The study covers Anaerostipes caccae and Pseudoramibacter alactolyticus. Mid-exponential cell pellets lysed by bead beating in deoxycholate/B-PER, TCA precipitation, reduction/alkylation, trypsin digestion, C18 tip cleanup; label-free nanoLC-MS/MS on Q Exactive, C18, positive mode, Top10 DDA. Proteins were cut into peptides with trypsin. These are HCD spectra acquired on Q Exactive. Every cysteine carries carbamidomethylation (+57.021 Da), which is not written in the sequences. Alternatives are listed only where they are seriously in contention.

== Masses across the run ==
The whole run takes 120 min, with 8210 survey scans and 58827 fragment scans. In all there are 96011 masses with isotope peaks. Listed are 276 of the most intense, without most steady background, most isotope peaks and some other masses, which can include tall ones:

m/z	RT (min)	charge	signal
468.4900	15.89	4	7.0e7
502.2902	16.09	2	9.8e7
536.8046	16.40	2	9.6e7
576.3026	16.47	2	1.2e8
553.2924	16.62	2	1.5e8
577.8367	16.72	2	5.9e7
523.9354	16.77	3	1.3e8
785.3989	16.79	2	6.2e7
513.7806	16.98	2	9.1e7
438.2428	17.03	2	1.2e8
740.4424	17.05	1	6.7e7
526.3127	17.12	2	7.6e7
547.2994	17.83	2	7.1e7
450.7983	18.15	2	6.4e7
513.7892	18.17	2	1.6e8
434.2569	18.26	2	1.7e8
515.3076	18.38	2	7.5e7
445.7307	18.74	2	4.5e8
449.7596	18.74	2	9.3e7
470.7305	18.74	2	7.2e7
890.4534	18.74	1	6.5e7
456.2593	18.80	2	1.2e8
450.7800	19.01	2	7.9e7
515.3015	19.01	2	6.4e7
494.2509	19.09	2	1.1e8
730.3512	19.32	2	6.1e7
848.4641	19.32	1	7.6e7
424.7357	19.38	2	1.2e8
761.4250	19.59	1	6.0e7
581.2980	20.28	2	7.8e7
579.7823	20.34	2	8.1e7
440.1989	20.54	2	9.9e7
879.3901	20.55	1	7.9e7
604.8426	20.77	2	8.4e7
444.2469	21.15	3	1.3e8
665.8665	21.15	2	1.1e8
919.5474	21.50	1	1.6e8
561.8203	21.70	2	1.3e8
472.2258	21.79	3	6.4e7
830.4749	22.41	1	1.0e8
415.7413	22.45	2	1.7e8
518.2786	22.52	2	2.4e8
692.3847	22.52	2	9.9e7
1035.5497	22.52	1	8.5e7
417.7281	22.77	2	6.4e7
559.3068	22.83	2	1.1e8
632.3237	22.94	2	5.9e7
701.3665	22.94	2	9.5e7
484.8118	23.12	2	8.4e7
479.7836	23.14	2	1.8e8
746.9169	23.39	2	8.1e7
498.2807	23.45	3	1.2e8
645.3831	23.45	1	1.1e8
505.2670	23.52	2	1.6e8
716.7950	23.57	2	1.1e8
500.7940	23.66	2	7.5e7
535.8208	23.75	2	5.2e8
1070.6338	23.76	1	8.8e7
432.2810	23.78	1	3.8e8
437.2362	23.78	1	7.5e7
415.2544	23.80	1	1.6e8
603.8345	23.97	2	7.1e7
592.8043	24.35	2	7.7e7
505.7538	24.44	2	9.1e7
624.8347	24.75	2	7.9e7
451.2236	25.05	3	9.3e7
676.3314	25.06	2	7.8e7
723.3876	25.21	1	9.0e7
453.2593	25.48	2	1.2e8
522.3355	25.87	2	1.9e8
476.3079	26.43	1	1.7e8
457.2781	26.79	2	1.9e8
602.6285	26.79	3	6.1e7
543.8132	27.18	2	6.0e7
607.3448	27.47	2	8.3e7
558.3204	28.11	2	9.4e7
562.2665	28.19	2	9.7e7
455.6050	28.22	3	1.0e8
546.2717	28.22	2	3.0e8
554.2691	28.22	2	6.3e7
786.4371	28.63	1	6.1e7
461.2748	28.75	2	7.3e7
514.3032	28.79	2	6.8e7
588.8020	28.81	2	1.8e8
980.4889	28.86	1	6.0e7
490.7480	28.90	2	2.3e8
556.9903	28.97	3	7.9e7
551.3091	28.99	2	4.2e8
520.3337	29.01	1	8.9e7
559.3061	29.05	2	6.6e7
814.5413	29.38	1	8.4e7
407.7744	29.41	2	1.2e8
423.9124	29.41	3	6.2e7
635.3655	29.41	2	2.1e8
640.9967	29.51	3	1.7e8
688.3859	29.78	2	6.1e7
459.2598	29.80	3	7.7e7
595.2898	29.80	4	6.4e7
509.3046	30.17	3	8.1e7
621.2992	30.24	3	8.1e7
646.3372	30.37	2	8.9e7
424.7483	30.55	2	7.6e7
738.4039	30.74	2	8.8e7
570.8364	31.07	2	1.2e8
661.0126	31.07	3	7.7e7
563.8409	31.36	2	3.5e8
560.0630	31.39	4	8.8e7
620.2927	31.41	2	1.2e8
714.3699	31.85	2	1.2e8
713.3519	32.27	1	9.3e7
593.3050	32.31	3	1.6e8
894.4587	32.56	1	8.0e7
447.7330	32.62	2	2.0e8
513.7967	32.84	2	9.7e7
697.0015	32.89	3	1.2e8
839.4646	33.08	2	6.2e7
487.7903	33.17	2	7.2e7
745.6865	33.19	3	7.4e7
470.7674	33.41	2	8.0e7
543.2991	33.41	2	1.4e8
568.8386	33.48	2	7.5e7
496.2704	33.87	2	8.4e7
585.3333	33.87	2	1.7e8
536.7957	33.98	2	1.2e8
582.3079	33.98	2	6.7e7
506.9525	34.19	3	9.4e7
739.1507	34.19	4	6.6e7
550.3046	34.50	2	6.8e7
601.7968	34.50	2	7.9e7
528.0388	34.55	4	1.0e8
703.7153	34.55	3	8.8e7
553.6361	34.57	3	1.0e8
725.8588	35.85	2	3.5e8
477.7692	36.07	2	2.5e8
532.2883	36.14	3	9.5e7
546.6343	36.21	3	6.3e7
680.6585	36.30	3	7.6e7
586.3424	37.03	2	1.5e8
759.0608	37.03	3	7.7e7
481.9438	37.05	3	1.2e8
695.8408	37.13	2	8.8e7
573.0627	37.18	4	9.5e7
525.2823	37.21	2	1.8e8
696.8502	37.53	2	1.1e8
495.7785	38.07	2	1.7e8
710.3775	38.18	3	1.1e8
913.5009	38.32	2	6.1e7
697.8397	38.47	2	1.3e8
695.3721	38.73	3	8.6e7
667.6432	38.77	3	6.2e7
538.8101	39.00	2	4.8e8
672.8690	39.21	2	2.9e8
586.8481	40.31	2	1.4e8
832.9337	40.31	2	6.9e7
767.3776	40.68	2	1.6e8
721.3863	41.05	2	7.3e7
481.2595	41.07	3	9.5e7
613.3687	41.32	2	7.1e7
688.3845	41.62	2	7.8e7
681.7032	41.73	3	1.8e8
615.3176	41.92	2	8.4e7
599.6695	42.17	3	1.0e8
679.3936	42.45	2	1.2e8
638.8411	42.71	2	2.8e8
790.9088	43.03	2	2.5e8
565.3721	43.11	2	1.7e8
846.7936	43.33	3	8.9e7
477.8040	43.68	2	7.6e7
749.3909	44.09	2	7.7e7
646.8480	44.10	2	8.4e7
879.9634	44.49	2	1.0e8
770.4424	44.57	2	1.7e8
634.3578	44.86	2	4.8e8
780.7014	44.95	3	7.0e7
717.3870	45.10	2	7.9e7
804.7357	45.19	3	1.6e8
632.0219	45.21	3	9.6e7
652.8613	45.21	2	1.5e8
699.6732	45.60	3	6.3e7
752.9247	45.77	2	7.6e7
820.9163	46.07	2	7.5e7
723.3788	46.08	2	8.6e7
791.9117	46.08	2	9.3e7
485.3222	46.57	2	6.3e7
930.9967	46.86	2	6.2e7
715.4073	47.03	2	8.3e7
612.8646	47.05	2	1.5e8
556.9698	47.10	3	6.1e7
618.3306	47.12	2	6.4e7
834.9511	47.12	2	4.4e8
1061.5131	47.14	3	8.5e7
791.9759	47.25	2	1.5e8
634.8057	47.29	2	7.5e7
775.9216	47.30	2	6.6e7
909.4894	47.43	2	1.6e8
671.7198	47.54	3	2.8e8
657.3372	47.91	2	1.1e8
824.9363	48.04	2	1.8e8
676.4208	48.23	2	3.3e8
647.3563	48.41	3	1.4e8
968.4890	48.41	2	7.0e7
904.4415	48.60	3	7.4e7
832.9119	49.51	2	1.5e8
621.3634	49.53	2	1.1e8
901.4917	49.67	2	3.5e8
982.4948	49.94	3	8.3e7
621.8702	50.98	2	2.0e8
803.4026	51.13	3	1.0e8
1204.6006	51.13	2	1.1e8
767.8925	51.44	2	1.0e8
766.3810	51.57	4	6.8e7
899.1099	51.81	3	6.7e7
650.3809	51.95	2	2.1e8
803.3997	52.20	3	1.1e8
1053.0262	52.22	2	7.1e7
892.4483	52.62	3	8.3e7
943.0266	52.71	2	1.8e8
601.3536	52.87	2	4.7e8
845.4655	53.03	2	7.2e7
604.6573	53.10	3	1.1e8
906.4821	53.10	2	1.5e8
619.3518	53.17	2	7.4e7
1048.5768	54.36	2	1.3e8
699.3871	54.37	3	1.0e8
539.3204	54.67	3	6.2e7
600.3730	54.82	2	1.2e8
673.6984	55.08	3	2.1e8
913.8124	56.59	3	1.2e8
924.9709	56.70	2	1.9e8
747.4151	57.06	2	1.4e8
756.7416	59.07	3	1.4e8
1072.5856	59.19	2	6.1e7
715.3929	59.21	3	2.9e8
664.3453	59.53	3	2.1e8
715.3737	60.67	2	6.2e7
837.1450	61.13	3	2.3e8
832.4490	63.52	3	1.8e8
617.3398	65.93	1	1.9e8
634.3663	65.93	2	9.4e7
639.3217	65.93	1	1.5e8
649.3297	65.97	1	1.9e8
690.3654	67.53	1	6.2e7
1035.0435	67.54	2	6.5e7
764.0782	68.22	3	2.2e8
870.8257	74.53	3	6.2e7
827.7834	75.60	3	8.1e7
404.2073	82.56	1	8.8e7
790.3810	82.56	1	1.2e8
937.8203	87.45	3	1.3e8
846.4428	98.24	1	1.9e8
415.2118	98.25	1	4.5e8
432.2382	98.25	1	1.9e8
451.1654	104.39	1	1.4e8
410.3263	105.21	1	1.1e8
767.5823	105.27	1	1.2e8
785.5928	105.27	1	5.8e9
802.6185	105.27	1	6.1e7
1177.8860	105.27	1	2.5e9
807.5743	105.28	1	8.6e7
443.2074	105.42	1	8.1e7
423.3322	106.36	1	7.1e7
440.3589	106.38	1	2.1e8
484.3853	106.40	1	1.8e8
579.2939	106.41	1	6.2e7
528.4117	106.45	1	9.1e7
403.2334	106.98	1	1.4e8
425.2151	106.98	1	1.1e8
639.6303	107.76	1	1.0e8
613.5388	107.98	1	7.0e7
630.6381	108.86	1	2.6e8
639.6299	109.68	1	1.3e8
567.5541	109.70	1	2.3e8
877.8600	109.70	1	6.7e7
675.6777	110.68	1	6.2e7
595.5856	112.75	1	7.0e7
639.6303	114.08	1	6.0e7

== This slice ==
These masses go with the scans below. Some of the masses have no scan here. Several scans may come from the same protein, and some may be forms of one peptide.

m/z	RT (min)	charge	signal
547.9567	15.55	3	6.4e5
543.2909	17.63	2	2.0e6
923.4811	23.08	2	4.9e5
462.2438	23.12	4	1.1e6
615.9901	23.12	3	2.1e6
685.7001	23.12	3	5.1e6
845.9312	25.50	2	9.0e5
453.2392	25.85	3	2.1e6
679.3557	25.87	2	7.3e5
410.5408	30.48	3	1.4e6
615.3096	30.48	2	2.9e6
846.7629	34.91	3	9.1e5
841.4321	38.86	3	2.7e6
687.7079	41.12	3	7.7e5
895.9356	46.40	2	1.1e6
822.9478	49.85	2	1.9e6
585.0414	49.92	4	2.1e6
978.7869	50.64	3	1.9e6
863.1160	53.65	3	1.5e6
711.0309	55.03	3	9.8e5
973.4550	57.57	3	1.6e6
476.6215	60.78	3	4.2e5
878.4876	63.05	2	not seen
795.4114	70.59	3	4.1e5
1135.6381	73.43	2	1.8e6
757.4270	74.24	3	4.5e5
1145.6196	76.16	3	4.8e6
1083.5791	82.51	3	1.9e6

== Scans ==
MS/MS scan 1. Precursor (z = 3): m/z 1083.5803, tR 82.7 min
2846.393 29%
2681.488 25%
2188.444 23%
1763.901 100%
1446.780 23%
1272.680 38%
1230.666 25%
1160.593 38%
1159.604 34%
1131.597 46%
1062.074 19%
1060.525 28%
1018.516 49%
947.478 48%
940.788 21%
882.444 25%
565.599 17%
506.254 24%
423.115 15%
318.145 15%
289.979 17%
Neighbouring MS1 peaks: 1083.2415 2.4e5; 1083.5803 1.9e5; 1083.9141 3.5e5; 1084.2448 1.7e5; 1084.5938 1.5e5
Plausible peptides: {"LIGQGITFDDVLLVPGYSEVIANEVVTETR picked at isotope +1": 0.90}
Peak identities:
2846.393 29% = ?
2681.488 25% = ?
2188.444 23% = ?
1763.901 100% = ?
1446.780 23% = ?
1272.680 38% = b12
1230.666 25% = y11
1160.593 38% = ?
1159.604 34% = b11
1131.597 46% = y10
1062.074 19% = ?
1060.525 28% = b10
1018.516 49% = y9
947.478 48% = y8
940.788 21% = ?
882.444 25% = y16++
565.599 17% = ?
506.254 24% = y4
423.115 15% = ?
318.145 15% = internal-PGY
289.979 17% = ?

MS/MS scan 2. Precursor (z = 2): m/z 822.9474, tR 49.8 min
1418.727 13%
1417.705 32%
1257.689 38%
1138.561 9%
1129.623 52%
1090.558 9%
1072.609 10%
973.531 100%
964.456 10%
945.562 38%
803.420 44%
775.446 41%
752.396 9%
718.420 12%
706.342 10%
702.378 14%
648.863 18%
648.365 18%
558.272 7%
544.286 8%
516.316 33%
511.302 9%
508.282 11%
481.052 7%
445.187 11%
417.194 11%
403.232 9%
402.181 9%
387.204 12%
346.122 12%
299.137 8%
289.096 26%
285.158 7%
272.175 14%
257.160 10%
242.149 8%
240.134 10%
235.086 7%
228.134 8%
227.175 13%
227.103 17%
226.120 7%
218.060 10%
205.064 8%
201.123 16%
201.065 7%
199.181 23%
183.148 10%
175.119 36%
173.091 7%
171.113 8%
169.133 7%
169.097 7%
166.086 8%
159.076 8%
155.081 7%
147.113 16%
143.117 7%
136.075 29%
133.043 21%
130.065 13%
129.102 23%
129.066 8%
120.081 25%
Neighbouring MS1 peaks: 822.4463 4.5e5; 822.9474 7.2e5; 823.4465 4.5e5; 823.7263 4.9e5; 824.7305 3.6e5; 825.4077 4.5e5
Plausible peptides: {"LLCGAGVGITADILDR picked at isotope +1": 0.99}
Peak identities:
1418.727 13% = ?
1417.705 32% = y14
1257.689 38% = y13
1138.561 9% = ?
1129.623 52% = y11
1090.558 9% = ?
1072.609 10% = y10
973.531 100% = y9
964.456 10% = ?
945.562 38% = ?
803.420 44% = y7
775.446 41% = ?
752.396 9% = ?
718.420 12% = ?
706.342 10% = ?
702.378 14% = y6
648.863 18% = ?
648.365 18% = ?
558.272 7% = ?
544.286 8% = ?
516.316 33% = y4
511.302 9% = ?
508.282 11% = ?
481.052 7% = ?
445.187 11% = ?
417.194 11% = ?
403.232 9% = y3
402.181 9% = internal-LCGA
387.204 12% = b3
346.122 12% = ?
299.137 8% = ?
289.096 26% = internal-CGA
285.158 7% = internal-GAGV
272.175 14% = ?
257.160 10% = ?
242.149 8% = ?
240.134 10% = ?
235.086 7% = ?
228.134 8% = internal-AGV
227.175 13% = b2
227.103 17% = ?
226.120 7% = ?
218.060 10% = ?
205.064 8% = ?
201.123 16% = ?
201.065 7% = ?
199.181 23% = a2
183.148 10% = ?
175.119 36% = y1
173.091 7% = ?
171.113 8% = ?
169.133 7% = ?
169.097 7% = ?
166.086 8% = ?
159.076 8% = ?
155.081 7% = ?
147.113 16% = ?
143.117 7% = ?
136.075 29% = ?
133.043 21% = imm. C(cam)
130.065 13% = ?
129.102 23% = ?
129.066 8% = ?
120.081 25% = ?

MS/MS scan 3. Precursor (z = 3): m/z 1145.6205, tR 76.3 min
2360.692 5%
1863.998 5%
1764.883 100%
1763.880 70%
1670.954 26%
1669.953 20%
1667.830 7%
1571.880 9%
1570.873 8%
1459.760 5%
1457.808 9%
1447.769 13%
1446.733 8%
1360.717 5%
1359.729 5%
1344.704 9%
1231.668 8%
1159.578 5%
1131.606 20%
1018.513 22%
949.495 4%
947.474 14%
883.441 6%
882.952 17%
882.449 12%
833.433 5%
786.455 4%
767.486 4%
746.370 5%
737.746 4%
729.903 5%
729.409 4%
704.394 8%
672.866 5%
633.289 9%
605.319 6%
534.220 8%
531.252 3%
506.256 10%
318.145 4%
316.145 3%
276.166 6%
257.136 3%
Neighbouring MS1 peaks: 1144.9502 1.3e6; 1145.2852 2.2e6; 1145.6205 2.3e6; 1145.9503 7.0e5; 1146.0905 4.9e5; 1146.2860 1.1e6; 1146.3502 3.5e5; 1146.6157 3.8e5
Plausible peptides: {"GKLIGQGITFDDVLLVPGYSEVIANEVVTETR picked at isotope +2": 0.90}
Peak identities:
2360.692 5% = ?
1863.998 5% = ?
1764.883 100% = y16 13C
1763.880 70% = y16
1670.954 26% = b16 13C
1669.953 20% = b16
1667.830 7% = ?
1571.880 9% = b15 13C
1570.873 8% = b15
1459.760 5% = ?
1457.808 9% = b14
1447.769 13% = ?
1446.733 8% = y13
1360.717 5% = ?
1359.729 5% = y12
1344.704 9% = b13
1231.668 8% = ?
1159.578 5% = ?
1131.606 20% = y10
1018.513 22% = y9
949.495 4% = ?
947.474 14% = y8
883.441 6% = ?
882.952 17% = y16++ 13C
882.449 12% = y16++
833.433 5% = y7
786.455 4% = ?
767.486 4% = b8
746.370 5% = ?
737.746 4% = ?
729.903 5% = ?
729.409 4% = b14++
704.394 8% = y6
672.866 5% = b13++
633.289 9% = internal-PGYSEV
605.319 6% = y5
534.220 8% = internal-PGYSE
531.252 3% = ?
506.256 10% = y4
318.145 4% = internal-PGY
316.145 3% = ?
276.166 6% = y2
257.136 3% = ?

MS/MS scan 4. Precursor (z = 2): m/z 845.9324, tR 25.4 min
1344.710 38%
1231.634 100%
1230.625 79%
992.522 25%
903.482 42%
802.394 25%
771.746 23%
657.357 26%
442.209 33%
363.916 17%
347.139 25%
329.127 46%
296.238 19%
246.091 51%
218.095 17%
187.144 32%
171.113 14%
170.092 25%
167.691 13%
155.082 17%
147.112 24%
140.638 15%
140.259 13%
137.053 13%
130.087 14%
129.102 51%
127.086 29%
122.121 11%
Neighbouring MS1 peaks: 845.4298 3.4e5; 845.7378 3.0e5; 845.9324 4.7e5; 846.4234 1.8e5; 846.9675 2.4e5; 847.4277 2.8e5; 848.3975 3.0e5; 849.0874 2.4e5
Plausible peptides: {"NMTIAQQADEVDKVK picked at isotope +1": 0.90}
Peak identities:
1344.710 38% = ?
1231.634 100% = y11 13C
1230.625 79% = y11
992.522 25% = ?
903.482 42% = y8
802.394 25% = ?
771.746 23% = ?
657.357 26% = ?
442.209 33% = b4-H2O
363.916 17% = ?
347.139 25% = b3
329.127 46% = b3-H2O
296.238 19% = ?
246.091 51% = b2
218.095 17% = a2
187.144 32% = ?
171.113 14% = ?
170.092 25% = ?
167.691 13% = ?
155.082 17% = ?
147.112 24% = y1
140.638 15% = ?
140.259 13% = ?
137.053 13% = ?
130.087 14% = y1-NH3
129.102 51% = y1-H2O
127.086 29% = ?
122.121 11% = ?

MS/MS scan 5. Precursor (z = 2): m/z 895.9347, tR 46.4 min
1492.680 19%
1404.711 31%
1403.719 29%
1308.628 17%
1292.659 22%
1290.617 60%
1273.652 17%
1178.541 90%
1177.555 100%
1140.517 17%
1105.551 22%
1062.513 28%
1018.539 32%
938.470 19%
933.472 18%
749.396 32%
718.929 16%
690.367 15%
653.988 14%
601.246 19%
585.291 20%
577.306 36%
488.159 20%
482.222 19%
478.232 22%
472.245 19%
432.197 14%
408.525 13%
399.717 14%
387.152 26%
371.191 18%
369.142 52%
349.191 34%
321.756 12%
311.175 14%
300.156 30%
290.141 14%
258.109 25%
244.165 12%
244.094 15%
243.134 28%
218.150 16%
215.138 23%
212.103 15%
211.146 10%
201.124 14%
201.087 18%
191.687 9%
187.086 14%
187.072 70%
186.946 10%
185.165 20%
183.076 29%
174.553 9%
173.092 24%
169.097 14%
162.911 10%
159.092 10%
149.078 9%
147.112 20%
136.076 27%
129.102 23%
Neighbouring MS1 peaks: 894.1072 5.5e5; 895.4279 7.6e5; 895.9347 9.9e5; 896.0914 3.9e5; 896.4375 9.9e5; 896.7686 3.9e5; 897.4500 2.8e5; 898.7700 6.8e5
Plausible peptides: {"EAGELIDENEIVEMAK picked at isotope +1": 0.99}
Peak identities:
1492.680 19% = ?
1404.711 31% = y12 13C
1403.719 29% = y12
1308.628 17% = ?
1292.659 22% = ?
1290.617 60% = y11
1273.652 17% = ?
1178.541 90% = ?
1177.555 100% = y10
1140.517 17% = ?
1105.551 22% = ?
1062.513 28% = y9
1018.539 32% = ?
938.470 19% = ?
933.472 18% = y8
749.396 32% = ?
718.929 16% = ?
690.367 15% = ?
653.988 14% = ?
601.246 19% = ?
585.291 20% = ?
577.306 36% = y5
488.159 20% = ?
482.222 19% = b5-H2O
478.232 22% = y4
472.245 19% = ?
432.197 14% = ?
408.525 13% = ?
399.717 14% = ?
387.152 26% = b4
371.191 18% = internal-AGEL
369.142 52% = b4-H2O
349.191 34% = y3
321.756 12% = ?
311.175 14% = ?
300.156 30% = internal-GEL
290.141 14% = ?
258.109 25% = b3
244.165 12% = ?
244.094 15% = ?
243.134 28% = ?
218.150 16% = y2
215.138 23% = ?
212.103 15% = ?
211.146 10% = ?
201.124 14% = y2-NH3
201.087 18% = b2
191.687 9% = ?
187.086 14% = ?
187.072 70% = ?
186.946 10% = ?
185.165 20% = ?
183.076 29% = b2-H2O
174.553 9% = ?
173.092 24% = a2
169.097 14% = ?
162.911 10% = ?
159.092 10% = ?
149.078 9% = ?
147.112 20% = y1
136.076 27% = ?
129.102 23% = y1-H2O

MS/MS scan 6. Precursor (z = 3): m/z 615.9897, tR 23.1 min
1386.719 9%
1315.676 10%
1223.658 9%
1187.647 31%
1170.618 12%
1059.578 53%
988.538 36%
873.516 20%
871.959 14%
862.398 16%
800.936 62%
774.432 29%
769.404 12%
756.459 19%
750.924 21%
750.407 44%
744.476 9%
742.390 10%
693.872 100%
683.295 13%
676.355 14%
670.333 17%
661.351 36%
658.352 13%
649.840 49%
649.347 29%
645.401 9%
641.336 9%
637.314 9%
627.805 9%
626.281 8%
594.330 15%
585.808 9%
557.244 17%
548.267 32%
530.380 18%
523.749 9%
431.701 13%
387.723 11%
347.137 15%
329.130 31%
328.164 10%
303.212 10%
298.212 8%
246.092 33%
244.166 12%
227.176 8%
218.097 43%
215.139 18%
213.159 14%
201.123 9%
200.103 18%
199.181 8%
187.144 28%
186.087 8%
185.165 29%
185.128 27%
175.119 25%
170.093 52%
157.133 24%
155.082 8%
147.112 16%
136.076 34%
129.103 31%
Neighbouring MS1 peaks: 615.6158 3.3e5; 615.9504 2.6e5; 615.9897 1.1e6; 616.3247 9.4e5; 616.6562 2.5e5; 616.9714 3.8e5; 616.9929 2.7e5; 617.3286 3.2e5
Plausible peptides: {"NMTIAQQADEVDKVKR": 0.99}
Peak identities:
1386.719 9% = y12
1315.676 10% = y11
1223.658 9% = ?
1187.647 31% = y10
1170.618 12% = y10-NH3
1059.578 53% = y9
988.538 36% = y8
873.516 20% = y7
871.959 14% = ?
862.398 16% = ?
800.936 62% = y14++
774.432 29% = ?
769.404 12% = ?
756.459 19% = ?
750.924 21% = ?
750.407 44% = y13++
744.476 9% = y6
742.390 10% = ?
693.872 100% = y12++
683.295 13% = ?
676.355 14% = ?
670.333 17% = ?
661.351 36% = ?
658.352 13% = y11++
649.840 49% = y11-NH3++
649.347 29% = y11-H2O++
645.401 9% = y5
641.336 9% = ?
637.314 9% = ?
627.805 9% = ?
626.281 8% = ?
594.330 15% = y10++
585.808 9% = y10-NH3++
557.244 17% = ?
548.267 32% = ?
530.380 18% = y4
523.749 9% = ?
431.701 13% = ?
387.723 11% = ?
347.137 15% = b3
329.130 31% = b3-H2O
328.164 10% = internal-AQQ
303.212 10% = y2
298.212 8% = ?
246.092 33% = b2
244.166 12% = ?
227.176 8% = ?
218.097 43% = a2
215.139 18% = internal-TI
213.159 14% = ?
201.123 9% = ?
200.103 18% = internal-AQ
199.181 8% = ?
187.144 28% = internal-TI-CO
186.087 8% = ?
185.165 29% = ?
185.128 27% = internal-IA
175.119 25% = y1
170.093 52% = ?
157.133 24% = internal-IA-CO
155.082 8% = ?
147.112 16% = ?
136.076 34% = ?
129.103 31% = ?

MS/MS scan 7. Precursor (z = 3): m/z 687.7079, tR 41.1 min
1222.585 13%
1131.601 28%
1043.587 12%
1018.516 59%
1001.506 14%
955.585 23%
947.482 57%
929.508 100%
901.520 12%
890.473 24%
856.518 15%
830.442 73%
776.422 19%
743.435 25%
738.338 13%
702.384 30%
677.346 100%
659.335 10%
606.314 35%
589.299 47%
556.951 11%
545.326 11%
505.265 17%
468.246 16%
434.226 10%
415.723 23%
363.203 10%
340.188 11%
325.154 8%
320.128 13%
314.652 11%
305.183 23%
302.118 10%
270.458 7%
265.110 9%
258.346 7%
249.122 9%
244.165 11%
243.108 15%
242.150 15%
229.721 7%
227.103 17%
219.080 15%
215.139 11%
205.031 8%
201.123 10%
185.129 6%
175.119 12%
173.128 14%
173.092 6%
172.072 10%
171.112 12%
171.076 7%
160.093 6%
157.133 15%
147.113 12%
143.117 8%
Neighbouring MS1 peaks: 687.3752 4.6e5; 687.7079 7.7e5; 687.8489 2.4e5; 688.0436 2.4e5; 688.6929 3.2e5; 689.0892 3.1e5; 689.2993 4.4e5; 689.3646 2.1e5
Plausible peptides: {"KAYPELQVIAGNVATAEGTK picked at isotope +1": 0.99}
Peak identities:
1222.585 13% = ?
1131.601 28% = y12
1043.587 12% = ?
1018.516 59% = y11
1001.506 14% = y11-NH3
955.585 23% = ?
947.482 57% = y10
929.508 100% = b8
901.520 12% = a8
890.473 24% = y9
856.518 15% = ?
830.442 73% = b7
776.422 19% = y8
743.435 25% = ?
738.338 13% = ?
702.384 30% = b6
677.346 100% = y7
659.335 10% = y7-H2O
606.314 35% = y6
589.299 47% = b5
556.951 11% = ?
545.326 11% = ?
505.265 17% = y5
468.246 16% = internal-PELQ
434.226 10% = y4
415.723 23% = b7++
363.203 10% = b3
340.188 11% = internal-PEL
325.154 8% = ?
320.128 13% = ?
314.652 11% = ?
305.183 23% = y3
302.118 10% = ?
270.458 7% = ?
265.110 9% = ?
258.346 7% = ?
249.122 9% = ?
244.165 11% = ?
243.108 15% = internal-AGN
242.150 15% = internal-LQ
229.721 7% = ?
227.103 17% = internal-PE
219.080 15% = ?
215.139 11% = ?
205.031 8% = ?
201.123 10% = ?
185.129 6% = internal-IA
175.119 12% = ?
173.128 14% = ?
173.092 6% = internal-AT
172.072 10% = internal-GN
171.112 12% = internal-VA
171.076 7% = ?
160.093 6% = ?
157.133 15% = internal-IA-CO
147.113 12% = y1
143.117 8% = internal-VA-CO

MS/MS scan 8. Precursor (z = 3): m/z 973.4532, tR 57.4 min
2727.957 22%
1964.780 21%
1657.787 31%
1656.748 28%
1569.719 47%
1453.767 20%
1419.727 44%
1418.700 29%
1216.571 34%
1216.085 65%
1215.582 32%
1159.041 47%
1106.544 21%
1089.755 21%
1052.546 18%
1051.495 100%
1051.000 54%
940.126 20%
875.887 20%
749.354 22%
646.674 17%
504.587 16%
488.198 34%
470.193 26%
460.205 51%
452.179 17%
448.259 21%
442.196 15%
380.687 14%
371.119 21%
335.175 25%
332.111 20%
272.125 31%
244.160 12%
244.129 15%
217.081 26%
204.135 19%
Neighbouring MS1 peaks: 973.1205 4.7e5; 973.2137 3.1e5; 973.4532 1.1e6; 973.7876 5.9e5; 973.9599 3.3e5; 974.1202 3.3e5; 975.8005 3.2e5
Plausible peptides: {"SEN(deam)GVITDPFSLSPEHTIQDADDLMGK picked at isotope +1": 0.90}
Peak identities:
2727.957 22% = ?
1964.780 21% = ?
1657.787 31% = ?
1656.748 28% = y15
1569.719 47% = y14
1453.767 20% = ?
1419.727 44% = ?
1418.700 29% = ?
1216.571 34% = ?
1216.085 65% = y22++ 13C
1215.582 32% = y22++
1159.041 47% = y21++
1106.544 21% = ?
1089.755 21% = ?
1052.546 18% = ?
1051.495 100% = y19++ 13C
1051.000 54% = y19++
940.126 20% = ?
875.887 20% = ?
749.354 22% = y7
646.674 17% = ?
504.587 16% = ?
488.198 34% = b5
470.193 26% = b5-H2O
460.205 51% = a5
452.179 17% = ?
448.259 21% = y4
442.196 15% = ?
380.687 14% = ?
371.119 21% = b4-H2O
335.175 25% = y3
332.111 20% = b3
272.125 31% = internal-N(deam)GV
244.160 12% = ?
244.129 15% = ?
217.081 26% = b2
204.135 19% = y2

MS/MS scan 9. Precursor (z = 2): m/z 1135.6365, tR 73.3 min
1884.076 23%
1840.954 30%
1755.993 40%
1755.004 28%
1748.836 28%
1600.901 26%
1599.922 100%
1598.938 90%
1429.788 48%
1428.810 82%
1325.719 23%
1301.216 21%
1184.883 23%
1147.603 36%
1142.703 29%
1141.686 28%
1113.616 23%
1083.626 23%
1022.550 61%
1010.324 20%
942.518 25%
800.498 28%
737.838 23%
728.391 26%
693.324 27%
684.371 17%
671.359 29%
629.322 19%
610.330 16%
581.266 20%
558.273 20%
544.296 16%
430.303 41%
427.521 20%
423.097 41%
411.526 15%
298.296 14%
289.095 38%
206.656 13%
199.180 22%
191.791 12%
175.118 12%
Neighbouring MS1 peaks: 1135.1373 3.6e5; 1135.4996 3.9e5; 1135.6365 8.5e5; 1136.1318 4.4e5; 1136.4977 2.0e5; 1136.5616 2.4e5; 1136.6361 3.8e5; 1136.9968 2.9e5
Plausible peptides: {"LLCGAGVGITADILDRVDALVK picked at isotope +1": 0.90}
Peak identities:
1884.076 23% = ?
1840.954 30% = ?
1755.993 40% = y17 13C
1755.004 28% = y17
1748.836 28% = ?
1600.901 26% = ?
1599.922 100% = ?
1598.938 90% = y15
1429.788 48% = ?
1428.810 82% = y13
1325.719 23% = ?
1301.216 21% = ?
1184.883 23% = ?
1147.603 36% = ?
1142.703 29% = ?
1141.686 28% = y10
1113.616 23% = ?
1083.626 23% = ?
1022.550 61% = ?
1010.324 20% = ?
942.518 25% = b10
800.498 28% = y7
737.838 23% = ?
728.391 26% = ?
693.324 27% = ?
684.371 17% = ?
671.359 29% = b7
629.322 19% = ?
610.330 16% = ?
581.266 20% = ?
558.273 20% = ?
544.296 16% = ?
430.303 41% = y4
427.521 20% = ?
423.097 41% = ?
411.526 15% = ?
298.296 14% = ?
289.095 38% = internal-CGA
206.656 13% = ?
199.180 22% = a2
191.791 12% = ?
175.118 12% = ?

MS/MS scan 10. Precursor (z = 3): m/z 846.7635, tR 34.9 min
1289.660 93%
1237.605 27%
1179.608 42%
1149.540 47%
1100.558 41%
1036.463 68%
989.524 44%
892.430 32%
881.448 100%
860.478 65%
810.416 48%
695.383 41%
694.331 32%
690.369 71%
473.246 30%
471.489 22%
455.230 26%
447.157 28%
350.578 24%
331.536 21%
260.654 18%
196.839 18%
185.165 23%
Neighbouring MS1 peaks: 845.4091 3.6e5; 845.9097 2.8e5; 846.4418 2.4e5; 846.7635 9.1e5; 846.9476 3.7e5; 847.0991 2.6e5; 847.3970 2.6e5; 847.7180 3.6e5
Plausible peptides: {"IKESM(ox)TSENLVTAQEGITLEEAK picked at isotope +1": 0.90}
Peak identities:
1289.660 93% = y12
1237.605 27% = ?
1179.608 42% = ?
1149.540 47% = b10
1100.558 41% = y10-NH3
1036.463 68% = b9
989.524 44% = y9
892.430 32% = ?
881.448 100% = ?
860.478 65% = y8
810.416 48% = ?
695.383 41% = ?
694.331 32% = ?
690.369 71% = y6
473.246 30% = ?
471.489 22% = ?
455.230 26% = ?
447.157 28% = ?
350.578 24% = ?
331.536 21% = ?
260.654 18% = ?
196.839 18% = ?
185.165 23% = ?

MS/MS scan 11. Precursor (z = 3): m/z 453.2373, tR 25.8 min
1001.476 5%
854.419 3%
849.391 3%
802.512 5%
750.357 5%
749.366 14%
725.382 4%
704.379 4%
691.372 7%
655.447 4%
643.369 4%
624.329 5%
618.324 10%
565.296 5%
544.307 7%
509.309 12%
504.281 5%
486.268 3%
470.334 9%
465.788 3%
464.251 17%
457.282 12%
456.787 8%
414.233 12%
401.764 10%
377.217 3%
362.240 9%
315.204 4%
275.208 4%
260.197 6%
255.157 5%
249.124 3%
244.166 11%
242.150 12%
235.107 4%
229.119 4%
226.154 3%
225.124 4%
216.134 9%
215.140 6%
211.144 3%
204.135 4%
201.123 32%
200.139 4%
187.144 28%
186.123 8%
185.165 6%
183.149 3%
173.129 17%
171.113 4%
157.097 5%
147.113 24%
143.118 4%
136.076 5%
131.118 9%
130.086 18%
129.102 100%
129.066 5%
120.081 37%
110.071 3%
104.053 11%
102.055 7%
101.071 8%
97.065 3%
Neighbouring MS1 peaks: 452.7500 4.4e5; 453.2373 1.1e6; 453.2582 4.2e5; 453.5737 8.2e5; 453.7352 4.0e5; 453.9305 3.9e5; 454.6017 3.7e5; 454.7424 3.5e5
Plausible peptides: {"DLKFETDFSKK": 0.99}
Peak identities:
1001.476 5% = y8
854.419 3% = y7
849.391 3% = b7
802.512 5% = ?
750.357 5% = ?
749.366 14% = ?
725.382 4% = y6
704.379 4% = ?
691.372 7% = ?
655.447 4% = ?
643.369 4% = ?
624.329 5% = y5
618.324 10% = ?
565.296 5% = y9++
544.307 7% = ?
509.309 12% = y4
504.281 5% = b4
486.268 3% = b4-H2O
470.334 9% = ?
465.788 3% = ?
464.251 17% = ?
457.282 12% = ?
456.787 8% = ?
414.233 12% = ?
401.764 10% = ?
377.217 3% = ?
362.240 9% = y3
315.204 4% = ?
275.208 4% = y2
260.197 6% = ?
255.157 5% = y4++
249.124 3% = ?
244.166 11% = ?
242.150 12% = ?
235.107 4% = ?
229.119 4% = b2
226.154 3% = ?
225.124 4% = ?
216.134 9% = ?
215.140 6% = ?
211.144 3% = ?
204.135 4% = ?
201.123 32% = a2
200.139 4% = ?
187.144 28% = ?
186.123 8% = ?
185.165 6% = ?
183.149 3% = ?
173.129 17% = ?
171.113 4% = ?
157.097 5% = ?
147.113 24% = y1
143.118 4% = ?
136.076 5% = ?
131.118 9% = ?
130.086 18% = y1-NH3
129.102 100% = y1-H2O
129.066 5% = ?
120.081 37% = imm. F
110.071 3% = ?
104.053 11% = ?
102.055 7% = imm. E
101.071 8% = ?
97.065 3% = ?

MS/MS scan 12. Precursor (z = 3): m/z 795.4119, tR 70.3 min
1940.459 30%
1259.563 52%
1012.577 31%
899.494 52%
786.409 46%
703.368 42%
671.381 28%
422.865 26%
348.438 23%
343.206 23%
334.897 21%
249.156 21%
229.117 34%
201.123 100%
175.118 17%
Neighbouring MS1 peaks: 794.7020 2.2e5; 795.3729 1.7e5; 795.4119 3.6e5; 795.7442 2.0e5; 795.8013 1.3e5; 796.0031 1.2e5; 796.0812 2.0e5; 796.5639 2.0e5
Plausible peptides: {"YLHEMIDDIEILIDEAKPAR": 0.90}
Peak identities:
1940.459 30% = ?
1259.563 52% = b10
1012.577 31% = y9
899.494 52% = y8
786.409 46% = y7
703.368 42% = ?
671.381 28% = y6
422.865 26% = ?
348.438 23% = ?
343.206 23% = y3
334.897 21% = ?
249.156 21% = a2
229.117 34% = internal-ID
201.123 100% = internal-ID-CO
175.118 17% = y1

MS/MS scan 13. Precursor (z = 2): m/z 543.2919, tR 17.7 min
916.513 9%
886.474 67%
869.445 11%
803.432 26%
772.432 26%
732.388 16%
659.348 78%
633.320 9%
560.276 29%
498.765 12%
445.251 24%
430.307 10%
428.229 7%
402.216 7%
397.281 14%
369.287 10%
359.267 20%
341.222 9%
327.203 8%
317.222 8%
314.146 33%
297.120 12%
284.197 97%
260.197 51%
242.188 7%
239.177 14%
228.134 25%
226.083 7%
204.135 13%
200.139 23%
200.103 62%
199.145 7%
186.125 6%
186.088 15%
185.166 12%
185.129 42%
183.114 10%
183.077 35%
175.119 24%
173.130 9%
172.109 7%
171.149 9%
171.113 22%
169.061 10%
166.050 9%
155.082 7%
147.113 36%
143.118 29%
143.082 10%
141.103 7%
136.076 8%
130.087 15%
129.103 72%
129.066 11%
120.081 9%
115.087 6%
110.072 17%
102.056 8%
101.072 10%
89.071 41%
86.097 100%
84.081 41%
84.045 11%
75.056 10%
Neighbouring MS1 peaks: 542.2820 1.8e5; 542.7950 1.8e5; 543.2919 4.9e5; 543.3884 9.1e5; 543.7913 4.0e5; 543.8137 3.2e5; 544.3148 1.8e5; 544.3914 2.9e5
Plausible peptides: {"AQNIVDQAAR": 0.99}
Peak identities:
916.513 9% = ?
886.474 67% = y8
869.445 11% = y8-NH3
803.432 26% = ?
772.432 26% = y7
732.388 16% = ?
659.348 78% = y6
633.320 9% = ?
560.276 29% = y5
498.765 12% = y9-H2O++
445.251 24% = y4
430.307 10% = ?
428.229 7% = y4-NH3
402.216 7% = ?
397.281 14% = ?
369.287 10% = ?
359.267 20% = ?
341.222 9% = ?
327.203 8% = internal-NIV
317.222 8% = ?
314.146 33% = b3
297.120 12% = b3-NH3
284.197 97% = ?
260.197 51% = ?
242.188 7% = ?
239.177 14% = ?
228.134 25% = ?
226.083 7% = ?
204.135 13% = ?
200.139 23% = ?
200.103 62% = b2
199.145 7% = ?
186.125 6% = ?
186.088 15% = ?
185.166 12% = ?
185.129 42% = ?
183.114 10% = ?
183.077 35% = b2-NH3
175.119 24% = y1
173.130 9% = ?
172.109 7% = a2
171.149 9% = ?
171.113 22% = ?
169.061 10% = ?
166.050 9% = ?
155.082 7% = ?
147.113 36% = ?
143.118 29% = ?
143.082 10% = ?
141.103 7% = ?
136.076 8% = ?
130.087 15% = ?
129.103 72% = ?
129.066 11% = ?
120.081 9% = ?
115.087 6% = ?
110.072 17% = ?
102.056 8% = ?
101.072 10% = imm. Q
89.071 41% = ?
86.097 100% = imm. L/I
84.081 41% = ?
84.045 11% = imm. Q-NH3
75.056 10% = ?

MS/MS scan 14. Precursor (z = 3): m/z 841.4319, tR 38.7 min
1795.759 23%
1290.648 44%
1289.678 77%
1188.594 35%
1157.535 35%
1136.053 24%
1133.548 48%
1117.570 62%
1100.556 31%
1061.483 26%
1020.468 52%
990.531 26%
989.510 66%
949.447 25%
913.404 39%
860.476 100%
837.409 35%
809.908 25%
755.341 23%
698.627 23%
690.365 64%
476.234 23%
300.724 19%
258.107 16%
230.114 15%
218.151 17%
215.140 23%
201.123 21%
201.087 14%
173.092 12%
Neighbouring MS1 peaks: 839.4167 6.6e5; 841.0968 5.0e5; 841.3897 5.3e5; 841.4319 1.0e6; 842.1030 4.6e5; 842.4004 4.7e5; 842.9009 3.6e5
Plausible peptides: {"IKESMTSENLVTAQEGITLEEAK picked at isotope +1": 0.90}
Peak identities:
1795.759 23% = ?
1290.648 44% = ?
1289.678 77% = y12
1188.594 35% = y11
1157.535 35% = ?
1136.053 24% = ?
1133.548 48% = b10
1117.570 62% = y10
1100.556 31% = y10-NH3
1061.483 26% = ?
1020.468 52% = b9
990.531 26% = ?
989.510 66% = y9
949.447 25% = ?
913.404 39% = ?
860.476 100% = y8
837.409 35% = ?
809.908 25% = ?
755.341 23% = ?
698.627 23% = ?
690.365 64% = y6
476.234 23% = y4
300.724 19% = ?
258.107 16% = internal-QE
230.114 15% = internal-QE-CO
218.151 17% = y2
215.140 23% = internal-IT
201.123 21% = y2-NH3
201.087 14% = internal-EA
173.092 12% = internal-TA

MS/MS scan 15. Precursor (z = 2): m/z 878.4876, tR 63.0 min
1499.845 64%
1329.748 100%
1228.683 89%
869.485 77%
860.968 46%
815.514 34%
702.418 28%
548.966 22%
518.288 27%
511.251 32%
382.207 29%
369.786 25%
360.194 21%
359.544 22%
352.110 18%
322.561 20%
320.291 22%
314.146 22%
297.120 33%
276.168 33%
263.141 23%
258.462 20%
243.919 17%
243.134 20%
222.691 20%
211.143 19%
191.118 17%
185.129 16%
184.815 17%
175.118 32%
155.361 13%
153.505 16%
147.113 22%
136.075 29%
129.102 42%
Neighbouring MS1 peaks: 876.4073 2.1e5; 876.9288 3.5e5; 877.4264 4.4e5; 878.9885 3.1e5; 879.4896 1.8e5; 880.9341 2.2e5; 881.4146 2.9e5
Plausible peptides: {"QQGITGENLLALLETR": 0.99}
Peak identities:
1499.845 64% = y14
1329.748 100% = y12
1228.683 89% = y11
869.485 77% = precursor-H2O++
860.968 46% = ?
815.514 34% = y7
702.418 28% = y6
548.966 22% = ?
518.288 27% = y4
511.251 32% = b5-NH3
382.207 29% = ?
369.786 25% = ?
360.194 21% = ?
359.544 22% = ?
352.110 18% = ?
322.561 20% = ?
320.291 22% = ?
314.146 22% = b3
297.120 33% = b3-NH3
276.168 33% = y2
263.141 23% = ?
258.462 20% = ?
243.919 17% = ?
243.134 20% = internal-LE
222.691 20% = ?
211.143 19% = ?
191.118 17% = ?
185.129 16% = internal-LA
184.815 17% = ?
175.118 32% = y1
155.361 13% = ?
153.505 16% = ?
147.113 22% = ?
136.075 29% = ?
129.102 42% = ?

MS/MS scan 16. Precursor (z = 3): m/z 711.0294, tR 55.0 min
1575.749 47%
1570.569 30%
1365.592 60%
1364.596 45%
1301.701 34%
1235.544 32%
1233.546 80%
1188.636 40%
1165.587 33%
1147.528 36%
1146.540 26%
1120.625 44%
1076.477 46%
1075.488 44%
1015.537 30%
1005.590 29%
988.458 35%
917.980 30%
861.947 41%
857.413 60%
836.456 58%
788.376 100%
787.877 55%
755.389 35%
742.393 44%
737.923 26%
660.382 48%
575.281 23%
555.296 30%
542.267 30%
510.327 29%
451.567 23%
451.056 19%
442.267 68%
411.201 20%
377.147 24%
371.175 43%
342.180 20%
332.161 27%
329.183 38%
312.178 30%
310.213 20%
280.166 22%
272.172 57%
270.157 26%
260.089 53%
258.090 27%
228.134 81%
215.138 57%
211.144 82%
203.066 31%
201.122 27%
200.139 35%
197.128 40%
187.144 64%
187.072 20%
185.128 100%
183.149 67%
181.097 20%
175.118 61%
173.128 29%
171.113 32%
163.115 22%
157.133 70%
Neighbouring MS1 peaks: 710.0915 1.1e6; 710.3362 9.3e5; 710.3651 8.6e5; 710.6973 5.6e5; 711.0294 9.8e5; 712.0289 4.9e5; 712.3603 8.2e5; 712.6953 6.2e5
Plausible peptides: {"ITLNIPLMSASMDTVTEHR picked at isotope +2": 0.95, "ITLN(deam)IPLMSASMDTVTEHR picked at isotope +1": 0.05}
Peak identities (best match):
1575.749 47% = ?
1570.569 30% = ?
1365.592 60% = y12 13C
1364.596 45% = y12
1301.701 34% = ?
1235.544 32% = ?
1233.546 80% = y11
1188.636 40% = ?
1165.587 33% = ?
1147.528 36% = ?
1146.540 26% = y10
1120.625 44% = ?
1076.477 46% = ?
1075.488 44% = y9
1015.537 30% = ?
1005.590 29% = ?
988.458 35% = y8
917.980 30% = ?
861.947 41% = ?
857.413 60% = y7
836.456 58% = ?
788.376 100% = y14++ 13C
787.877 55% = y14++
755.389 35% = ?
742.393 44% = y6
737.923 26% = ?
660.382 48% = ?
575.281 23% = ?
555.296 30% = ?
542.267 30% = y4
510.327 29% = ?
451.567 23% = ?
451.056 19% = ?
442.267 68% = b4
411.201 20% = ?
377.147 24% = internal-MSAS
371.175 43% = ?
342.180 20% = ?
332.161 27% = ?
329.183 38% = internal-TLN
312.178 30% = y2
310.213 20% = b3-H2O
280.166 22% = ?
272.172 57% = ?
270.157 26% = ?
260.089 53% = ?
258.090 27% = ?
228.134 81% = ?
215.138 57% = b2
211.144 82% = ?
203.066 31% = ?
201.122 27% = ?
200.139 35% = ?
197.128 40% = b2-H2O
187.144 64% = a2
187.072 20% = ?
185.128 100% = ?
183.149 67% = ?
181.097 20% = ?
175.118 61% = y1
173.128 29% = ?
171.113 32% = ?
163.115 22% = ?
157.133 70% = ?

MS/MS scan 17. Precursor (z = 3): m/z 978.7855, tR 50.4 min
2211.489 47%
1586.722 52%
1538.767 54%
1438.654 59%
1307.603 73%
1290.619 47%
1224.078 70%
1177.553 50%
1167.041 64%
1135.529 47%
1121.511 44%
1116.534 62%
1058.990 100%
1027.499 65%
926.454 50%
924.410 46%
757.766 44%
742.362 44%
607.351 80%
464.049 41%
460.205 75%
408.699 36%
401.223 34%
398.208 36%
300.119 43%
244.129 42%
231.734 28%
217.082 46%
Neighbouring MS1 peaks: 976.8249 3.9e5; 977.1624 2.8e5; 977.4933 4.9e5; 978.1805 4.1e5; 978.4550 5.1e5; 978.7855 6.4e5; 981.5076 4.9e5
Plausible peptides: {"SEN(deam)GVITDPFSLSPEHTIQDADDLM(ox)GK picked at isotope +1": 0.60}
Peak identities:
2211.489 47% = ?
1586.722 52% = ?
1538.767 54% = ?
1438.654 59% = ?
1307.603 73% = ?
1290.619 47% = ?
1224.078 70% = ?
1177.553 50% = ?
1167.041 64% = y21++
1135.529 47% = ?
1121.511 44% = y10
1116.534 62% = ?
1058.990 100% = y19++
1027.499 65% = b19++
926.454 50% = ?
924.410 46% = ?
757.766 44% = ?
742.362 44% = ?
607.351 80% = ?
464.049 41% = ?
460.205 75% = ?
408.699 36% = ?
401.223 34% = ?
398.208 36% = ?
300.119 43% = ?
244.129 42% = ?
231.734 28% = ?
217.082 46% = b2

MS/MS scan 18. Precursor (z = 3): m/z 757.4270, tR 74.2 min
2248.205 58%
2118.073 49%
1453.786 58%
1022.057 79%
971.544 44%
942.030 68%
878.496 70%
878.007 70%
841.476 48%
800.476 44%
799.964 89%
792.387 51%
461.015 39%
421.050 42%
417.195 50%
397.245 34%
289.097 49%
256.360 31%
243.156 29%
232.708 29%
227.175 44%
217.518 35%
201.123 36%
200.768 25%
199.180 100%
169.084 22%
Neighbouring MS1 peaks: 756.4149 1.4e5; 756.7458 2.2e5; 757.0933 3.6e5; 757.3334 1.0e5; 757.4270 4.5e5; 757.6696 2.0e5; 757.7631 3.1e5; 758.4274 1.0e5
Plausible peptides: {"LLCGAGVGITADILDRVDALVK picked at isotope +1": 0.60}
Peak identities:
2248.205 58% = ?
2118.073 49% = ?
1453.786 58% = ?
1022.057 79% = y20++
971.544 44% = ?
942.030 68% = y19++
878.496 70% = ?
878.007 70% = y17++
841.476 48% = b9
800.476 44% = ?
799.964 89% = y15++
792.387 51% = ?
461.015 39% = ?
421.050 42% = ?
417.195 50% = ?
397.245 34% = ?
289.097 49% = internal-CGA
256.360 31% = ?
243.156 29% = ?
232.708 29% = ?
227.175 44% = b2
217.518 35% = ?
201.123 36% = ?
200.768 25% = ?
199.180 100% = a2
169.084 22% = ?

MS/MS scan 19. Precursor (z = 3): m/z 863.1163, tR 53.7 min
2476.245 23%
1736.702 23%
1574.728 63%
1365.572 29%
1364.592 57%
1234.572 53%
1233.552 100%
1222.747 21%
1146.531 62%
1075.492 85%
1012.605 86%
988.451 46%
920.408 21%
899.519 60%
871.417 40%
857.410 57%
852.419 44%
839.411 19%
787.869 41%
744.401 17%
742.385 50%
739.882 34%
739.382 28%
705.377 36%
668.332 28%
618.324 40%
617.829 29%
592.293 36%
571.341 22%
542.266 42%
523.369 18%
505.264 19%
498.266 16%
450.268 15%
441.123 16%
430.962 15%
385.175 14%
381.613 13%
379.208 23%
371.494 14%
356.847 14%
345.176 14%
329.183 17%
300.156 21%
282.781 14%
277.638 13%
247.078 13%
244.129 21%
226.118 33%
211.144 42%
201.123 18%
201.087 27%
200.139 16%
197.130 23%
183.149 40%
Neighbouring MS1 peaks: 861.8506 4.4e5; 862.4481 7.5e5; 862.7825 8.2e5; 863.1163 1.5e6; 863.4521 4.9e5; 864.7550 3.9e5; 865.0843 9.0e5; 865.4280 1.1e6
Plausible peptides: {"LTDKITLNIPLMSASMDTVTEHR picked at isotope +1": 0.99}
Peak identities:
2476.245 23% = ?
1736.702 23% = ?
1574.728 63% = y14
1365.572 29% = ?
1364.592 57% = y12
1234.572 53% = ?
1233.552 100% = y11
1222.747 21% = b11
1146.531 62% = y10
1075.492 85% = y9
1012.605 86% = b9
988.451 46% = y8
920.408 21% = ?
899.519 60% = b8
871.417 40% = ?
857.410 57% = y7
852.419 44% = ?
839.411 19% = ?
787.869 41% = y14++
744.401 17% = ?
742.385 50% = y6
739.882 34% = ?
739.382 28% = ?
705.377 36% = ?
668.332 28% = ?
618.324 40% = ?
617.829 29% = ?
592.293 36% = ?
571.341 22% = b5
542.266 42% = y4
523.369 18% = ?
505.264 19% = ?
498.266 16% = ?
450.268 15% = ?
441.123 16% = ?
430.962 15% = ?
385.175 14% = ?
381.613 13% = ?
379.208 23% = ?
371.494 14% = ?
356.847 14% = ?
345.176 14% = internal-TDK
329.183 17% = internal-TLN
300.156 21% = ?
282.781 14% = ?
277.638 13% = ?
247.078 13% = ?
244.129 21% = internal-DK
226.118 33% = ?
211.144 42% = internal-IP
201.123 18% = internal-TV
201.087 27% = ?
200.139 16% = ?
197.130 23% = b2-H2O
183.149 40% = internal-IP-CO

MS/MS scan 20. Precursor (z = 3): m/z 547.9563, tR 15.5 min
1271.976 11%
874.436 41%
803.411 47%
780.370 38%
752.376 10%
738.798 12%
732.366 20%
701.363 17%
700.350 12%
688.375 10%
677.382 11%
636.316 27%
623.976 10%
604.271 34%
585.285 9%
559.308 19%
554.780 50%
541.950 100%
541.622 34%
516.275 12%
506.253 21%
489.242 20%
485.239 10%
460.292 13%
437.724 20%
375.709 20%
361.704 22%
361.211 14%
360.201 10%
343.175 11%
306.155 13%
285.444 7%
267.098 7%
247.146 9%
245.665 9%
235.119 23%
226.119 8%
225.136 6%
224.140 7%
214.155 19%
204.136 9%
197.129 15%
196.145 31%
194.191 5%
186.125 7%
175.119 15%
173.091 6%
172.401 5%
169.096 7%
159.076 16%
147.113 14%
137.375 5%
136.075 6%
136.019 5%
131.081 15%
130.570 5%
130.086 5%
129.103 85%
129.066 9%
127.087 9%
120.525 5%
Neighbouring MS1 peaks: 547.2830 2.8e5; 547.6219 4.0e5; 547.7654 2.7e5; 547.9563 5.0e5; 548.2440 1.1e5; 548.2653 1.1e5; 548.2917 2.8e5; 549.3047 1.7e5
Plausible peptides: {"QIKYPHAAKDEQGR picked at isotope +1": 0.99}
Peak identities:
1271.976 11% = ?
874.436 41% = y8
803.411 47% = y7
780.370 38% = ?
752.376 10% = ?
738.798 12% = ?
732.366 20% = y6
701.363 17% = ?
700.350 12% = y12++
688.375 10% = ?
677.382 11% = ?
636.316 27% = y11++
623.976 10% = ?
604.271 34% = y5
585.285 9% = ?
559.308 19% = ?
554.780 50% = y10++
541.950 100% = precursor-NH3+++
541.622 34% = precursor-H2O+++
516.275 12% = b4-NH3
506.253 21% = y9++
489.242 20% = y4
485.239 10% = ?
460.292 13% = ?
437.724 20% = y8++
375.709 20% = ?
361.704 22% = ?
361.211 14% = ?
360.201 10% = y3
343.175 11% = y3-NH3
306.155 13% = internal-PHA
285.444 7% = ?
267.098 7% = ?
247.146 9% = ?
245.665 9% = ?
235.119 23% = internal-PH
226.119 8% = ?
225.136 6% = ?
224.140 7% = b2-H2O
214.155 19% = a2
204.136 9% = ?
197.129 15% = ?
196.145 31% = ?
194.191 5% = ?
186.125 7% = ?
175.119 15% = y1
173.091 6% = ?
172.401 5% = ?
169.096 7% = ?
159.076 16% = ?
147.113 14% = ?
137.375 5% = ?
136.075 6% = imm. Y
136.019 5% = ?
131.081 15% = ?
130.570 5% = ?
130.086 5% = ?
129.103 85% = ?
129.066 9% = ?
127.087 9% = ?
120.525 5% = ?

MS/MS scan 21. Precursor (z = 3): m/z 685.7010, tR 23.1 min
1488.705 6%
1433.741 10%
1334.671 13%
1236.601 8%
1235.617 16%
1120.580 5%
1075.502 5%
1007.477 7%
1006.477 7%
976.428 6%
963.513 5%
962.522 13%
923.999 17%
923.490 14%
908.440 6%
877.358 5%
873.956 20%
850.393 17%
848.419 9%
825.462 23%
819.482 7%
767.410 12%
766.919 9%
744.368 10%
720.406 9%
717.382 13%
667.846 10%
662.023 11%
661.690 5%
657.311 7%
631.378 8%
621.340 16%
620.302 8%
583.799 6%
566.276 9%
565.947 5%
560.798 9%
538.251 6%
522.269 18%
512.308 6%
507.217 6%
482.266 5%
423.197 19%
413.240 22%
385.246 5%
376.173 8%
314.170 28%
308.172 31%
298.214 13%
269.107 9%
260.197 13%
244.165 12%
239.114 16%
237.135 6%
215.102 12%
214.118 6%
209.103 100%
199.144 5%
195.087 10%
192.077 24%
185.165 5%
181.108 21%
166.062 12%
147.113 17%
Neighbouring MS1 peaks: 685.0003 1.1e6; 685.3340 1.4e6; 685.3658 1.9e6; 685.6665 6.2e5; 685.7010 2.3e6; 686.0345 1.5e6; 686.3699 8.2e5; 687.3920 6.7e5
Plausible peptides: {"AHVDVVVVDSAHGHSANVLK picked at isotope +1": 0.99}
Peak identities:
1488.705 6% = ?
1433.741 10% = y14
1334.671 13% = y13
1236.601 8% = ?
1235.617 16% = y12
1120.580 5% = y11
1075.502 5% = ?
1007.477 7% = ?
1006.477 7% = ?
976.428 6% = ?
963.513 5% = ?
962.522 13% = y9
923.999 17% = y18++ 13C
923.490 14% = y18++
908.440 6% = ?
877.358 5% = ?
873.956 20% = y17++
850.393 17% = ?
848.419 9% = b17++
825.462 23% = y8
819.482 7% = b8
767.410 12% = ?
766.919 9% = y15++
744.368 10% = ?
720.406 9% = b7
717.382 13% = y14++
667.846 10% = y13++
662.023 11% = y19+++ 13C
661.690 5% = y19+++
657.311 7% = ?
631.378 8% = y6
621.340 16% = b6
620.302 8% = ?
583.799 6% = ?
566.276 9% = ?
565.947 5% = ?
560.798 9% = y11++
538.251 6% = ?
522.269 18% = b5
512.308 6% = ?
507.217 6% = ?
482.266 5% = ?
423.197 19% = b4
413.240 22% = y8++
385.246 5% = ?
376.173 8% = ?
314.170 28% = internal-VDV
308.172 31% = b3
298.214 13% = internal-VVV
269.107 9% = ?
260.197 13% = y2
244.165 12% = ?
239.114 16% = ?
237.135 6% = internal-HV
215.102 12% = internal-VD
214.118 6% = internal-NV
209.103 100% = b2
199.144 5% = internal-VV
195.087 10% = internal-HG
192.077 24% = ?
185.165 5% = ?
181.108 21% = a2
166.062 12% = ?
147.113 17% = y1

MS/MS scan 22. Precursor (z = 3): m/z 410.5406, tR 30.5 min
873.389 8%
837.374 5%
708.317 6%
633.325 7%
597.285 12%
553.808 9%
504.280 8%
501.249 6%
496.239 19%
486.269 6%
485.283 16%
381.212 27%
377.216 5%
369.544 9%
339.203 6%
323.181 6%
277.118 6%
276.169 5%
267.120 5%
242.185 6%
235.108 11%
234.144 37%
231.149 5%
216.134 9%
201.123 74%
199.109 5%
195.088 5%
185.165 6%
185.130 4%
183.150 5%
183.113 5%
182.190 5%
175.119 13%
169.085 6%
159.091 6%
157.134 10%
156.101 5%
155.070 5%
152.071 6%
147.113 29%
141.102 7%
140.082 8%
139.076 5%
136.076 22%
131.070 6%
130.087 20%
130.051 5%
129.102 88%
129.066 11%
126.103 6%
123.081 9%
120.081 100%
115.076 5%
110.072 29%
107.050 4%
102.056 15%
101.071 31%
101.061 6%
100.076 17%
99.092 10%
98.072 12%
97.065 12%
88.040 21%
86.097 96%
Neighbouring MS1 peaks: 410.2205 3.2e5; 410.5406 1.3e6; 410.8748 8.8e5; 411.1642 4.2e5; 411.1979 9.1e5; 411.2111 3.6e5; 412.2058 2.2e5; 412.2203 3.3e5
Compared with scan 11, the neutral mass is about 128.09 Da lighter. The peaks in common include that scan's b4 and y1. Moved by the same mass: scan 11's y3 to 234.144 (y2 here), y4 to 381.212 (y3 here), y5 to 496.239 (y4 here), y6 to 597.285 (y5 here), y8 to 873.389 (y7 here).
Plausible peptides: {"DLKFETDFSK": 0.99}
Peak identities:
873.389 8% = y7
837.374 5% = ?
708.317 6% = y6-H2O
633.325 7% = b5
597.285 12% = y5
553.808 9% = ?
504.280 8% = b4
501.249 6% = y8++
496.239 19% = y4
486.269 6% = b4-H2O
485.283 16% = ?
381.212 27% = y3
377.216 5% = ?
369.544 9% = ?
339.203 6% = b3-H2O
323.181 6% = ?
277.118 6% = internal-FE
276.169 5% = internal-KF
267.120 5% = ?
242.185 6% = internal-LK
235.108 11% = internal-FS
234.144 37% = y2
231.149 5% = ?
216.134 9% = y2-H2O
201.123 74% = a2
199.109 5% = ?
195.088 5% = ?
185.165 6% = ?
185.130 4% = ?
183.150 5% = ?
183.113 5% = ?
182.190 5% = ?
175.119 13% = ?
169.085 6% = ?
159.091 6% = ?
157.134 10% = ?
156.101 5% = ?
155.070 5% = ?
152.071 6% = ?
147.113 29% = y1
141.102 7% = ?
140.082 8% = ?
139.076 5% = ?
136.076 22% = ?
131.070 6% = ?
130.087 20% = y1-NH3
130.051 5% = ?
129.102 88% = y1-H2O
129.066 11% = ?
126.103 6% = ?
123.081 9% = ?
120.081 100% = imm. F
115.076 5% = ?
110.072 29% = ?
107.050 4% = ?
102.056 15% = imm. E
101.071 31% = ?
101.061 6% = ?
100.076 17% = ?
99.092 10% = ?
98.072 12% = ?
97.065 12% = ?
88.040 21% = a1
86.097 96% = imm. L/I

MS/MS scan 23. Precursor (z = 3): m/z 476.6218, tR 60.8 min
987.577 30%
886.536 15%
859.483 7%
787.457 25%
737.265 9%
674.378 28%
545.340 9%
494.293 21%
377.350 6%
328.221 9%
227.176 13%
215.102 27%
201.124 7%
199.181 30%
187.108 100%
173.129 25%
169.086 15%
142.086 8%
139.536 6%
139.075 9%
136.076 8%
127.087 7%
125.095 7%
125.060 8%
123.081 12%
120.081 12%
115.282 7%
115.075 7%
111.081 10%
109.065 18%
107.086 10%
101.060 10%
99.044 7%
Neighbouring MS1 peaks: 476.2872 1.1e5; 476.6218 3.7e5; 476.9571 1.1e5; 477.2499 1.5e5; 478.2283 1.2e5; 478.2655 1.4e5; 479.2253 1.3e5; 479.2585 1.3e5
Plausible peptides: {"DVLITVIEELRK": 0.99}
Peak identities:
987.577 30% = y8
886.536 15% = y7
859.483 7% = ?
787.457 25% = y6
737.265 9% = ?
674.378 28% = y5
545.340 9% = y4
494.293 21% = y8++
377.350 6% = ?
328.221 9% = internal-LIT
227.176 13% = internal-LI
215.102 27% = b2
201.124 7% = internal-TV
199.181 30% = internal-LI-CO
187.108 100% = a2
173.129 25% = internal-TV-CO
169.086 15% = ?
142.086 8% = ?
139.536 6% = ?
139.075 9% = ?
136.076 8% = ?
127.087 7% = ?
125.095 7% = ?
125.060 8% = ?
123.081 12% = ?
120.081 12% = ?
115.282 7% = ?
115.075 7% = ?
111.081 10% = ?
109.065 18% = ?
107.086 10% = ?
101.060 10% = ?
99.044 7% = ?

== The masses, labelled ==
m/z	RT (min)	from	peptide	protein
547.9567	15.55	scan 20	QIKYPHAAKDEQGR picked at isotope +1	guaB
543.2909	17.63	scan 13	AQNIVDQAAR	ATPase (B0M9X4)
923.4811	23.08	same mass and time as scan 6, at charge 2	NMTIAQQADEVDKVKR	guaB
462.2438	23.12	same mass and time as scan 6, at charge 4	NMTIAQQADEVDKVKR	guaB
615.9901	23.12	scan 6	NMTIAQQADEVDKVKR	guaB
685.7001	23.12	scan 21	AHVDVVVVDSAHGHSANVLK picked at isotope +1	guaB
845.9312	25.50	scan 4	NMTIAQQADEVDKVK picked at isotope +1	guaB
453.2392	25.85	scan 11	DLKFETDFSKK	guaB
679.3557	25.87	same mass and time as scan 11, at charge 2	DLKFETDFSKK	guaB
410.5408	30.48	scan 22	DLKFETDFSK	guaB
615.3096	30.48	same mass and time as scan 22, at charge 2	DLKFETDFSK	guaB
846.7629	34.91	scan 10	IKESM(ox)TSENLVTAQEGITLEEAK picked at isotope +1	guaB
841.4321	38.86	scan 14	IKESMTSENLVTAQEGITLEEAK picked at isotope +1	guaB
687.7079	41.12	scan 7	KAYPELQVIAGNVATAEGTK picked at isotope +1	guaB
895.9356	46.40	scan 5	EAGELIDENEIVEMAK picked at isotope +1	ATPase (B0M9X4)
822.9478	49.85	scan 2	LLCGAGVGITADILDR picked at isotope +1	guaB
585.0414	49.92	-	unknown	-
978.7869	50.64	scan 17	SEN(deam)GVITDPFSLSPEHTIQDADDLM(ox)GK picked at isotope +1 (uncertain)	guaB, if the peptide is right
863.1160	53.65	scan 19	LTDKITLNIPLMSASMDTVTEHR picked at isotope +1	guaB
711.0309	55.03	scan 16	ITLNIPLMSASMDTVTEHR picked at isotope +2	guaB
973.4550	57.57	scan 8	SEN(deam)GVITDPFSLSPEHTIQDADDLMGK picked at isotope +1	guaB
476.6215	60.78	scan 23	DVLITVIEELRK	ATPase (B0M9X4)
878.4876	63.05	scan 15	QQGITGENLLALLETR	rpsD
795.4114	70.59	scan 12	YLHEMIDDIEILIDEAKPAR	ATPase (B0M9X4)
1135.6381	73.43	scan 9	LLCGAGVGITADILDRVDALVK picked at isotope +1	guaB
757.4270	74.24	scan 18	LLCGAGVGITADILDRVDALVK picked at isotope +1 (uncertain)	guaB, if the peptide is right
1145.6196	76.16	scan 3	GKLIGQGITFDDVLLVPGYSEVIANEVVTETR picked at isotope +2	guaB
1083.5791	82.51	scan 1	LIGQGITFDDVLLVPGYSEVIANEVVTETR picked at isotope +1	guaB

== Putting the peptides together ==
- Scans 1, 2, 3, 4, 6, 7, 8, 9, 10, 11, 14, 16, 19, 20, 21 and 22: 15 peptides of Inosine-5'-monophosphate dehydrogenase (guaB, B0MGB3, Anaerostipes caccae). These scans cover residues 2-56, 73-115, 137-170, 202-257 and 264-283 of its 484 residues. Scans 17 and 18 may belong here too.
- Scans 5, 12, 13 and 23: 4 peptides of ATPase (ANACAC_00347, B0M9X4, Anaerostipes caccae). These scans cover residues 5-24, 35-46 and 73-98 of its 201 residues.